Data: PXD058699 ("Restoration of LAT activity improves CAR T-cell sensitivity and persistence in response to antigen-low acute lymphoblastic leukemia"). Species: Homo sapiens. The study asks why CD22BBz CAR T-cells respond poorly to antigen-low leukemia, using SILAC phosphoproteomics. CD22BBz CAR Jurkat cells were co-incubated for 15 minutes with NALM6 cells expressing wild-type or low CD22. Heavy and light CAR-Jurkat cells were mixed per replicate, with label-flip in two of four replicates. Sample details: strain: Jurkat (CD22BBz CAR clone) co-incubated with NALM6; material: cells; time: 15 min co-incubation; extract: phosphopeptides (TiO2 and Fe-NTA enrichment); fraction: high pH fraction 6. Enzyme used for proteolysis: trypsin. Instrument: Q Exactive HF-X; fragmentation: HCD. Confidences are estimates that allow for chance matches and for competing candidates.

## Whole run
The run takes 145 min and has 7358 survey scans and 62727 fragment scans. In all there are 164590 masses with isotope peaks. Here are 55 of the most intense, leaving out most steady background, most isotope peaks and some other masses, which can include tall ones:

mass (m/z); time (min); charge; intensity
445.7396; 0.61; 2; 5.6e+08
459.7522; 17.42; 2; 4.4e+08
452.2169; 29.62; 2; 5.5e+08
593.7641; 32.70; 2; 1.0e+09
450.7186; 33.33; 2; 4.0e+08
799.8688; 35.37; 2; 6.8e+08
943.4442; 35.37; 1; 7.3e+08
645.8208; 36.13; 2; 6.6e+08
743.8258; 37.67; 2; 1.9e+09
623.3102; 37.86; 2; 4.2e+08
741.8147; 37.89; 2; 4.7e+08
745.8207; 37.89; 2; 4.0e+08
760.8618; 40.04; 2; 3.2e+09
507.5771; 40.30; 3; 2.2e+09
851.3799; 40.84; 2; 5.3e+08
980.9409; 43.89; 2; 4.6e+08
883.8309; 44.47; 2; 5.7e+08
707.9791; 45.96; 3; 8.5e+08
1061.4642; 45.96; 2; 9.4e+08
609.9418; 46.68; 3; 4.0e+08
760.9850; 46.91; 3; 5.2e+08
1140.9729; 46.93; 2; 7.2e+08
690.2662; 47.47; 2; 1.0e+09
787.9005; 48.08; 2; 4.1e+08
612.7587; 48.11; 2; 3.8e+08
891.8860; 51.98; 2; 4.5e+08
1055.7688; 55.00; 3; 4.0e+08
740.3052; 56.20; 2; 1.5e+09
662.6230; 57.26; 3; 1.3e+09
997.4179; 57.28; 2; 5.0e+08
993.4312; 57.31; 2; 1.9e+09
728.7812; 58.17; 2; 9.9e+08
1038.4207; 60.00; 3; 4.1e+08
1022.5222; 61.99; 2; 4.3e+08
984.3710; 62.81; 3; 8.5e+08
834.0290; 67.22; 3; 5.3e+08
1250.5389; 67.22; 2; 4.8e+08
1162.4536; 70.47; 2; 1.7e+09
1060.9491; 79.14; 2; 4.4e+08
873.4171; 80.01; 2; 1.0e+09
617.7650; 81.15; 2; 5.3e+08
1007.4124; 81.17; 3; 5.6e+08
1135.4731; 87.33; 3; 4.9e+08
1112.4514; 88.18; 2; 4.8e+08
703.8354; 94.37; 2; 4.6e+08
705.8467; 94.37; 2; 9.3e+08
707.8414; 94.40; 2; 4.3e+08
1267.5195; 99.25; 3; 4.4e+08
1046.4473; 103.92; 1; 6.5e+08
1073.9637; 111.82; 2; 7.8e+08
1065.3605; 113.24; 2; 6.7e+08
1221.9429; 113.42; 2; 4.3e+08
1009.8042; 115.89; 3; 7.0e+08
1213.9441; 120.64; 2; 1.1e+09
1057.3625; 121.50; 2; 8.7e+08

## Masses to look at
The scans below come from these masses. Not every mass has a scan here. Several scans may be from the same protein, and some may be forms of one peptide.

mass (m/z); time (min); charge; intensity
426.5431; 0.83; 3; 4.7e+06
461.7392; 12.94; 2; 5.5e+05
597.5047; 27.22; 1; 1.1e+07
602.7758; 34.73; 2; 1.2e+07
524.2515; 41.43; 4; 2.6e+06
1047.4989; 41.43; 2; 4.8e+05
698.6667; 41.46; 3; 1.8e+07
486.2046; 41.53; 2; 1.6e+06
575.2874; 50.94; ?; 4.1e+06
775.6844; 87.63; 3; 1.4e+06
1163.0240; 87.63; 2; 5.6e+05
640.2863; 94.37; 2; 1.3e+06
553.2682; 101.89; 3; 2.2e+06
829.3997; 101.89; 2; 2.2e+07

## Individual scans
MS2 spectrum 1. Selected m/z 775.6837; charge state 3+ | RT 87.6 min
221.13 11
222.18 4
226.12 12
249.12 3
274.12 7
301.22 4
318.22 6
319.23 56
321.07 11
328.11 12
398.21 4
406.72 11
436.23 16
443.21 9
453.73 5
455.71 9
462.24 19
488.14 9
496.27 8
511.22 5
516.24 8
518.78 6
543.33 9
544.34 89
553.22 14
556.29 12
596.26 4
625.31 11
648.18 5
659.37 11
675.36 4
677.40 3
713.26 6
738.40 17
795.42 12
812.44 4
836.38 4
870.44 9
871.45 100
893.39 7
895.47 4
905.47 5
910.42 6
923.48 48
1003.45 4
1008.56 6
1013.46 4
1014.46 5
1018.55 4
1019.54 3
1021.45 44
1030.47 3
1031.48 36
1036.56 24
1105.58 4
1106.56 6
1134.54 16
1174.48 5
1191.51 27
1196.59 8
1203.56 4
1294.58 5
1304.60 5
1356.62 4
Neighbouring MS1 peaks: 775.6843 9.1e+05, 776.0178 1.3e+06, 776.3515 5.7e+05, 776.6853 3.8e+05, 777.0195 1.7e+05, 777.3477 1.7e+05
Fragment assignments: 221.13 a2, 222.18 y2, 226.12 internal PQ, 249.12 b2, 274.12 internal IC[+57.0215], 301.22 y3-H2O, 319.23 y3, 321.07 internal C[+57.0215]C[+57.0215], 328.11 internal PDD, 398.21 b8-H3PO4(2+), 436.23 y8(2+), 443.21 b4, 462.24 b9-H3PO4(2+), 488.14 internal C[+57.0215]PDD, 511.22 b9(2+), 516.24 y9(2+), 518.78 b10-H3PO4(2+), 544.34 y5, 553.22 internal PDDPQ, 556.29 b5, 596.26 y10(2+), 625.31 b6-H3PO4, 659.37 y6, 738.40 b7-H3PO4, 795.42 b8-H3PO4, 836.38 b7, 871.45 y8, 893.39 b8, 923.48 b9-H3PO4, 1003.45 b9-H2O, 1013.46 y9-H2O, 1021.45 b9, 1031.48 y9, 1036.56 b10-H3PO4, 1134.54 b10, 1174.48 y10-NH3, 1191.51 y10, 1196.59 b11-H3PO4, 1294.58 b11, 1304.60 y11, 1356.62 b12-H3PO4
Suggested sequence: TFGHLS[+79.9663]LGQIC[+57.0215]C[+57.0215]PDDPQPAK[+4.0251]
ID confidence: 99%
Source protein: Microtubule-actin cross-linking factor 1, isoforms 6/7 (MACF1, O94854)

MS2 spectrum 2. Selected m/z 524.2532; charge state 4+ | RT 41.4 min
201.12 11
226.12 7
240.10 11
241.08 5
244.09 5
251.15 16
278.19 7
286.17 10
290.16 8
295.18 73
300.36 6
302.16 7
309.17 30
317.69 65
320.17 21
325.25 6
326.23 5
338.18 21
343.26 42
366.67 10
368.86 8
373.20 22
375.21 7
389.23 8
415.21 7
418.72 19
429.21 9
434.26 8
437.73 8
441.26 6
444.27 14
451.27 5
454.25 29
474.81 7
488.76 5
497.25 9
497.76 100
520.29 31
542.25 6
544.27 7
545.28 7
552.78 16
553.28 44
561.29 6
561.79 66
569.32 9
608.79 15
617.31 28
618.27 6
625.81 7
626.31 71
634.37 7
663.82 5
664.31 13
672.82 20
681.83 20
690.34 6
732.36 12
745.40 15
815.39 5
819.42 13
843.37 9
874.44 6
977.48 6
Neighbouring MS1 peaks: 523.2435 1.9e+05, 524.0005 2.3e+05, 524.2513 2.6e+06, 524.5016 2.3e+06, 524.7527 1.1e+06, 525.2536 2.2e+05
Fragment assignments: 201.12 b2, 226.12 internal PQ, 244.09 internal QD, 251.15 internal LH, 309.17 b6-H3PO4(2+), 320.17 b3-H2O, 325.25 y2-H2O, 326.23 y2-NH3, 338.18 b3, 343.26 y2, 373.20 b7-H3PO4(2+), 375.21 y5(2+), 418.72 y6(2+), 437.73 b8-H3PO4(2+), 441.26 y3-NH3, 451.27 b4, 454.25 y7(2+), 488.76 y8-H2O(2+), 497.76 y8(2+), 520.29 b5-H3PO4, 552.78 y9-H2O(2+), 553.28 y9-NH3(2+), 561.79 y9(2+), 569.32 y4-NH3, 617.31 y10-H2O(2+), 618.27 b5, 626.31 y10(2+), 681.83 y11-NH3(2+), 690.34 y11(2+), 745.40 b7-H3PO4, 815.39 a7, 819.42 y6-NH3, 843.37 b7, 874.44 b8-H3PO4, 977.48 y8-NH3
Suggested sequence: SLHLS[+79.9663]PQEQSASYQDR[+6.0201]R[+6.0201]
ID confidence: 99%
Source protein: Kinetochore-associated protein DSN1 homolog (DSN1, Q9H410)

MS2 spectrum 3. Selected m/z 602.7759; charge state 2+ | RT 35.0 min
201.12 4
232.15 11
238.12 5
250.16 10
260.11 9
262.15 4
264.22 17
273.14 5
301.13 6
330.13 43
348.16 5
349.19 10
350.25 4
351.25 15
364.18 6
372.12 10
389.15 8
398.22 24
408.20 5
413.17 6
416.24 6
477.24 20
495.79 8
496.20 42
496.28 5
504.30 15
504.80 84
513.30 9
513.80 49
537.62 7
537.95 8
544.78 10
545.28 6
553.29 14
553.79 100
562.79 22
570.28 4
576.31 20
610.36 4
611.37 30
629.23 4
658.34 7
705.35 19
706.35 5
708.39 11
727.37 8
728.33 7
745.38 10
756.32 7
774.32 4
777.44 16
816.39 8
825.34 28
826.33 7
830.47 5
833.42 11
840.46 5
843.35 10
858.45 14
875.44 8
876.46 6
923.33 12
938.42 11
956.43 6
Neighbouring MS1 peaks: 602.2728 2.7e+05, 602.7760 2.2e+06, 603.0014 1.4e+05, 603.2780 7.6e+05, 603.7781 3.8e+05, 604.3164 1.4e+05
Fragment assignments: 232.15 b2-H3PO4, 264.22 y2, 330.13 b2, 351.25 y3, 364.18 internal YSL, 496.20 b4-H3PO4, 553.79 prec-H3PO4(2+), 611.37 y5, 756.32 b6-H3PO4, 777.44 y7-H3PO4, 843.35 b7-H3PO4, 923.33 b7-H2O, 956.43 b8-H3PO4
Suggested sequence: R[+6.0201]S[+79.9663]PS[+79.9663]PYSLK[+4.0251]
ID confidence: 99%
Source protein: Bromodomain and PHD finger-containing protein 3 (BRPF3, Q9ULD4)

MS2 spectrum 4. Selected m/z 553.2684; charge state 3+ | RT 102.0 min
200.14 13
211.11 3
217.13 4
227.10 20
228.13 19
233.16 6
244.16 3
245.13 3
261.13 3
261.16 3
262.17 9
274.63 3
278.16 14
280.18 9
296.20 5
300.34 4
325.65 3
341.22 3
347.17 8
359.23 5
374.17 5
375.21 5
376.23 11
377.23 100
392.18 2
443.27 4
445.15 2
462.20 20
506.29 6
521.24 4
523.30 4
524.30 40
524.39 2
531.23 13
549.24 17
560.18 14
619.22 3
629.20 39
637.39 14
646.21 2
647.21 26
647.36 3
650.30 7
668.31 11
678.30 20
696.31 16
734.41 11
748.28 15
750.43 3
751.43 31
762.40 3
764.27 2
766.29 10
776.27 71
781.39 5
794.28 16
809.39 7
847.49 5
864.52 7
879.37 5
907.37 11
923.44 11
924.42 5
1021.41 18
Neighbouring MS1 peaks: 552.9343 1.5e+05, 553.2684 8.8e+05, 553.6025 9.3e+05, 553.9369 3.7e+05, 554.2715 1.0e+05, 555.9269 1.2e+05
Fragment assignments: 200.14 internal LN-CO, 217.13 internal FP-CO, 227.10 internal PE, 228.13 internal LN, 233.16 internal FL-CO, 245.13 internal FP, 261.13 b2-NH3, 261.16 internal FL, 262.17 y2-H2O, 278.16 b2, 280.18 y2, 341.22 internal LNI, 347.17 b3-H3PO4, 374.17 internal FPE, 377.23 y3, 445.15 b3, 462.20 b4-H3PO4, 506.29 y4-H2O, 524.30 y4, 549.24 b5-H3PO4, 560.18 b4, 619.22 a5, 629.20 b5-H2O, 637.39 y5, 647.21 b5, 696.31 b6-H3PO4, 734.41 y6-NH3, 751.43 y6, 766.29 a6, 776.27 b6-H2O, 794.28 b6, 809.39 b7-H3PO4, 847.49 y7-NH3, 864.52 y7, 879.37 a7, 907.37 b7, 923.44 b8-H3PO4, 1021.41 b8
Suggested sequence: R[+6.0201]DS[+79.9663]DSFLNIFPEK[+4.0251]
ID confidence: 99%
Source protein: Microtubule-actin cross-linking factor 1, isoforms 6/7 (MACF1, O94854)

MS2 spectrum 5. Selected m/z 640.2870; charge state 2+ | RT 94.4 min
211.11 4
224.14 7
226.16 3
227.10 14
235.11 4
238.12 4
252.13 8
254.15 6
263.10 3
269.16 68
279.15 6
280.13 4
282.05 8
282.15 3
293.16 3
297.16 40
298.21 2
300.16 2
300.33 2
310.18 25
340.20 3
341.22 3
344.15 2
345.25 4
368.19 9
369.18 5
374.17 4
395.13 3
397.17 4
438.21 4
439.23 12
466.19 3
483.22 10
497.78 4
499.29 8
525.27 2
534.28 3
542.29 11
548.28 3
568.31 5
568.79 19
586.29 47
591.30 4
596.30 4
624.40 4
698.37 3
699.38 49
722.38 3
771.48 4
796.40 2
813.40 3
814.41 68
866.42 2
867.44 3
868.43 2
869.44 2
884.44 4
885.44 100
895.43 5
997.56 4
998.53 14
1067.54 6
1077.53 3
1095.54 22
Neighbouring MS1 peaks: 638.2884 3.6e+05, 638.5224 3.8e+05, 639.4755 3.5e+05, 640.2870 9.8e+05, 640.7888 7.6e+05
Fragment assignments: 282.05 b2, 293.16 y2-NH3, 297.16 b3-H3PO4, 300.16 internal LAD, 310.18 y2, 368.19 b4-H3PO4, 395.13 b3, 439.23 y3, 483.22 b5-H3PO4, 534.28 y9-H3PO4(2+), 586.29 y4, 591.30 prec-H3PO4(2+), 596.30 b6-H3PO4, 699.38 y5, 796.40 y6-H2O, 814.41 y6, 867.44 y7-H2O, 885.44 y7, 998.53 y8, 1067.54 y9-H3PO4
Suggested sequence: NS[+79.9663]LADIFEER[+6.0201]
ID confidence: 99%
Source protein: Microtubule-actin cross-linking factor 1, isoforms 6/7 (MACF1, O94854)

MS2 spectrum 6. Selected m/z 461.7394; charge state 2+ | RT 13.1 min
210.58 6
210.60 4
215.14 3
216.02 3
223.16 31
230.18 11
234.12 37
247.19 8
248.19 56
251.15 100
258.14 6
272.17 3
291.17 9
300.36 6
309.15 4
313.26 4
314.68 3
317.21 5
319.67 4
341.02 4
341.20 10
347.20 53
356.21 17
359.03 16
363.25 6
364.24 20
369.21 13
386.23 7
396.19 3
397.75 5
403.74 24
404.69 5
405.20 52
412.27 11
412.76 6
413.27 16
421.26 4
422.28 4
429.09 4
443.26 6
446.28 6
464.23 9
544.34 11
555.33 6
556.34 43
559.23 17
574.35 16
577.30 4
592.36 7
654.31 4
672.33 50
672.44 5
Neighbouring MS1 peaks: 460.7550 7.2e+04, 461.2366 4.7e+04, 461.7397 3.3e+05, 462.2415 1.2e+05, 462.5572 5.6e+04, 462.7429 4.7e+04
Fragment assignments: 223.16 a2, 230.18 y2-H2O, 248.19 y2, 251.15 b2, 317.21 y3-H3PO4, 356.21 y7-H3PO4(2+), 364.24 b3, 396.19 y7-H2O(2+), 405.20 y7(2+), 574.35 y6-H3PO4, 654.31 y6-H2O, 672.33 y6
Suggested sequence: IHLGSS[+79.9663]PK[+4.0251]
ID confidence: 90%
Other contenders: IHLGS[+79.9663]SPK[+4.0251] [5%]
Source protein: Kinetochore-associated protein DSN1 homolog (DSN1, Q9H410)

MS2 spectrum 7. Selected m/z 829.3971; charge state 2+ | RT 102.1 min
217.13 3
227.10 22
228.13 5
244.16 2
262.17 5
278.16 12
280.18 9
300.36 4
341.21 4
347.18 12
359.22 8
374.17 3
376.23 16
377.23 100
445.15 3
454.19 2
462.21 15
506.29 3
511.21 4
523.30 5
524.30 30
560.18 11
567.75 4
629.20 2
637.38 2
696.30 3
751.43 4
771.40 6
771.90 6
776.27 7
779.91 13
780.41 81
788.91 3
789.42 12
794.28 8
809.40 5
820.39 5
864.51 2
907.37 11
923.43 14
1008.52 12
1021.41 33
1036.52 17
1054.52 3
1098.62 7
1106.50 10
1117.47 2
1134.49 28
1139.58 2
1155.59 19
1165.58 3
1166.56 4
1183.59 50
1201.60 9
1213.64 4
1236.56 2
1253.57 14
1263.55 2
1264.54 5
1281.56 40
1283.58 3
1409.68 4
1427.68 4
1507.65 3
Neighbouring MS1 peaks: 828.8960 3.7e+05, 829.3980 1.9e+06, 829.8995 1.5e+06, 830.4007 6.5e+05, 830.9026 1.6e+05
Same neutral mass as scan 4, in a different charge state and at about the same time. Recurring here: scan 4's b7, b8, y2, y3, y4, y5, y6 and y7.
Fragment assignments: 227.10 internal PE, 228.13 internal LN, 262.17 y2-H2O, 278.16 b2, 280.18 y2, 347.18 b3-H3PO4, 359.22 y3-H2O, 374.17 internal FPE, 377.23 y3, 445.15 b3, 454.19 b7(2+), 462.21 b4-H3PO4, 506.29 y8(2+), 511.21 b8(2+), 524.30 y4, 560.18 b4, 567.75 b9(2+), 629.20 b5-H2O, 637.38 y5, 696.30 b6-H3PO4, 751.43 y6, 776.27 b6-H2O, 780.41 prec-H3PO4(2+), 794.28 b6, 809.40 b7-H3PO4, 820.39 prec-H2O(2+), 864.51 y7, 907.37 b7, 923.43 b8-H3PO4, 1021.41 b8, 1036.52 b9-H3PO4, 1098.62 y9, 1106.50 a9, 1117.47 b9-NH3, 1134.49 b9, 1183.59 b10-H3PO4, 1213.64 y10, 1253.57 a10, 1263.55 b10-H2O, 1264.54 b10-NH3, 1281.56 b10, 1409.68 b12-H3PO4, 1507.65 b12
Suggested sequence: R[+6.0201]DS[+79.9663]DSFLNIFPEK[+4.0251]
ID confidence: 99%
Source protein: Microtubule-actin cross-linking factor 1, isoforms 6/7 (MACF1, O94854)

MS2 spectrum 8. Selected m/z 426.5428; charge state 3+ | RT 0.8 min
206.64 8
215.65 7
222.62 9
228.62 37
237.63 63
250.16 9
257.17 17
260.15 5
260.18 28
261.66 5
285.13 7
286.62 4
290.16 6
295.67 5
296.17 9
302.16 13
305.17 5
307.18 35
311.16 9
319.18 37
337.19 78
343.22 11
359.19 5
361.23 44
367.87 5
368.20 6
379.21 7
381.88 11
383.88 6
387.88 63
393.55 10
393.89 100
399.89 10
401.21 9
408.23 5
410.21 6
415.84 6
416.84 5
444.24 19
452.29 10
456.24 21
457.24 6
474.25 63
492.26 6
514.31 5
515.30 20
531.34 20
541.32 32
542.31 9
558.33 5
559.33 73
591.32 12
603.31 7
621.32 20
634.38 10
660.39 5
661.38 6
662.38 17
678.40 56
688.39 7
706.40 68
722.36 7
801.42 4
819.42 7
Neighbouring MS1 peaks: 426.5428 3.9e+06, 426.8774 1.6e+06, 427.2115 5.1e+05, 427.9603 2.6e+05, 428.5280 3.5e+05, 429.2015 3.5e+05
Fragment assignments: 237.63 y4-H3PO4(2+), 250.16 y2-H3PO4, 260.18 b2, 285.13 internal FH, 286.62 y4(2+), 311.16 y5-H3PO4(2+), 337.19 y3-H3PO4, 343.22 b3-H2O, 361.23 b3, 393.89 prec-H3PO4(3+), 410.21 y7-H3PO4(2+), 457.24 b8-NH3(2+), 474.25 y4-H3PO4, 531.34 a5, 541.32 b5-H2O, 559.33 b5, 621.32 y5-H3PO4, 678.40 a6, 688.39 b6-H2O, 706.40 b6, 722.36 y6-H3PO4, 819.42 y7-H3PO4
Suggested sequence: R[+6.0201]PTPTFHSS[+79.9663]R[+6.0201]
ID confidence: 75%
Other contenders: R[+6.0201]PTPTFHS[+79.9663]SR[+6.0201] [15%]
Source protein: Microtubule-actin cross-linking factor 1, isoforms 6/7 (MACF1, O94854)

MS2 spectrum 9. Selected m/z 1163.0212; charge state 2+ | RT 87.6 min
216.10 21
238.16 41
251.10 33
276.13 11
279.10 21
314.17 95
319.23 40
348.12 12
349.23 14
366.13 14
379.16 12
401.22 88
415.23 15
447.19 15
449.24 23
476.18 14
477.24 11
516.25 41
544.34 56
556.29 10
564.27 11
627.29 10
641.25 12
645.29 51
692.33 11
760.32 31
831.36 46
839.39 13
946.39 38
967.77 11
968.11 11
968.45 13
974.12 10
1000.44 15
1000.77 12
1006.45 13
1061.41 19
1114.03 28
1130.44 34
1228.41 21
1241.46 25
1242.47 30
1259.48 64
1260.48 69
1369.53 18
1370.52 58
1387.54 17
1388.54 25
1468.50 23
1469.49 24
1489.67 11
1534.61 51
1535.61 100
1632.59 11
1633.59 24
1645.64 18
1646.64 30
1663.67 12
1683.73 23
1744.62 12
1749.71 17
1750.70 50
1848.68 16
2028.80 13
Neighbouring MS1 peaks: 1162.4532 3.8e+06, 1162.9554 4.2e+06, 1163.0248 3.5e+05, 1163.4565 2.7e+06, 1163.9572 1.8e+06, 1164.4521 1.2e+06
Fragment assignments: 319.23 y3, 544.34 y5, 1114.03 prec-H3PO4(2+), 1489.67 y13, 1534.61 b13-NH3, 1683.73 b15-H3PO4
Suggested sequence: T[+79.9663]FGHLSLGQIC[+57.0215]C[+57.0215]PDDPQPAK[+4.0251]
ID confidence: 25%
Other contenders: TFGHLS[+79.9663]LGQIC[+57.0215]C[+57.0215]PDDPQPAK[+4.0251] [15%]
Source protein: Microtubule-actin cross-linking factor 1, isoforms 6/7 (MACF1, O94854), if the peptide is right

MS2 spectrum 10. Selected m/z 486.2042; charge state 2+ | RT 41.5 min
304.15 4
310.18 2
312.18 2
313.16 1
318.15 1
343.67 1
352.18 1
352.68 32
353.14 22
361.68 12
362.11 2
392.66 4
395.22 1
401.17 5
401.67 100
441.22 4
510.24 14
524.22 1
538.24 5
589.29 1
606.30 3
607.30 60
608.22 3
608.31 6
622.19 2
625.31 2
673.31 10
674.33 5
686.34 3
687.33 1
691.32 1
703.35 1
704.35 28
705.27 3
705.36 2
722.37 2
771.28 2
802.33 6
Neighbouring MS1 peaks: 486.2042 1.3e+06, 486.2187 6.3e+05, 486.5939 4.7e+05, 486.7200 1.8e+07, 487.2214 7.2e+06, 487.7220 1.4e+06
Fragment assignments: 312.18 y2, 395.22 y3-H3PO4, 510.24 y4-H3PO4, 608.22 y4, 673.31 y5-H3PO4, 771.28 y5
Suggested sequence: SIYDT[+79.9663]MR[+6.0201]
ID confidence: 85%
Source protein: Microtubule-actin cross-linking factor 1, isoforms 6/7 (MACF1, O94854)

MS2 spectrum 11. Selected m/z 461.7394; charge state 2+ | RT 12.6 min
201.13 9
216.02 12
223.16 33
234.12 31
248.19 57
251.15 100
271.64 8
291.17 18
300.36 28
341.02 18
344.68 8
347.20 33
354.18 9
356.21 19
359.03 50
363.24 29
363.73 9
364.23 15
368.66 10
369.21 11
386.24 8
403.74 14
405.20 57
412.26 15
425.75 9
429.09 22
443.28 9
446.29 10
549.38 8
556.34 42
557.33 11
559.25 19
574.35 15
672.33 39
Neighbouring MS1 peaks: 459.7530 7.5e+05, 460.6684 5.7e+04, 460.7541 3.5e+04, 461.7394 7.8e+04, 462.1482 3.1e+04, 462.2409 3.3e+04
Same precursor as scan 6 and at about the same time. The peaks in common include that scan's b2, b3, y2, y6 and y7(2+).
Fragment assignments: 223.16 a2, 248.19 y2, 251.15 b2, 356.21 y7-H3PO4(2+), 364.23 b3, 405.20 y7(2+), 559.25 y5, 574.35 y6-H3PO4, 672.33 y6
Suggested sequence: IHLGSS[+79.9663]PK[+4.0251]
ID confidence: 85%
Other contenders: IHLGS[+79.9663]SPK[+4.0251] [15%]
Source protein: Kinetochore-associated protein DSN1 homolog (DSN1, Q9H410)

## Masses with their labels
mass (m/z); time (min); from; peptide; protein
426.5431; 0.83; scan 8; R[+6.0201]PTPTFHSS[+79.9663]R[+6.0201] (site uncertain); MACF1
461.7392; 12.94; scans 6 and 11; IHLGSS[+79.9663]PK[+4.0251] (site uncertain); DSN1
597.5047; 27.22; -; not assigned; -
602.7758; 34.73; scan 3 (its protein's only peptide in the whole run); R[+6.0201]S[+79.9663]PS[+79.9663]PYSLK[+4.0251]; BRPF3 (rests on one peptide)
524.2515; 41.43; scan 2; SLHLS[+79.9663]PQEQSASYQDR[+6.0201]R[+6.0201]; DSN1
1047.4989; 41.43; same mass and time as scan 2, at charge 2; SLHLS[+79.9663]PQEQSASYQDR[+6.0201]R[+6.0201]; DSN1
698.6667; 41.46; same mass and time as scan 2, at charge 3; SLHLS[+79.9663]PQEQSASYQDR[+6.0201]R[+6.0201]; DSN1
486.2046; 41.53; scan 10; SIYDT[+79.9663]MR[+6.0201]; MACF1
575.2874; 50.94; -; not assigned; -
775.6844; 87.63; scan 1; TFGHLS[+79.9663]LGQIC[+57.0215]C[+57.0215]PDDPQPAK[+4.0251]; MACF1
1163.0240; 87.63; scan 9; T[+79.9663]FGHLSLGQIC[+57.0215]C[+57.0215]PDDPQPAK[+4.0251] (only a guess); MACF1, if the peptide is right
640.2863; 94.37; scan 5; NS[+79.9663]LADIFEER[+6.0201]; MACF1
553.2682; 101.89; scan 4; R[+6.0201]DS[+79.9663]DSFLNIFPEK[+4.0251]; MACF1
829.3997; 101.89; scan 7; R[+6.0201]DS[+79.9663]DSFLNIFPEK[+4.0251]; MACF1

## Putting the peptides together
- Scans 1, 4, 5, 7, 8 and 10: 5 peptides of Microtubule-actin cross-linking factor 1, isoforms 6/7 (MACF1, O94854). These scans cover residues 37-43, 355-364, 385-404, 800-812 and 3398-3407 of its 3515 residues. Scan 9 may belong here too.
- Scans 2, 6 and 11: 2 peptides of Kinetochore-associated protein DSN1 homolog (DSN1, Q9H410). These scans cover residues 53-60 and 77-93 of its 356 residues.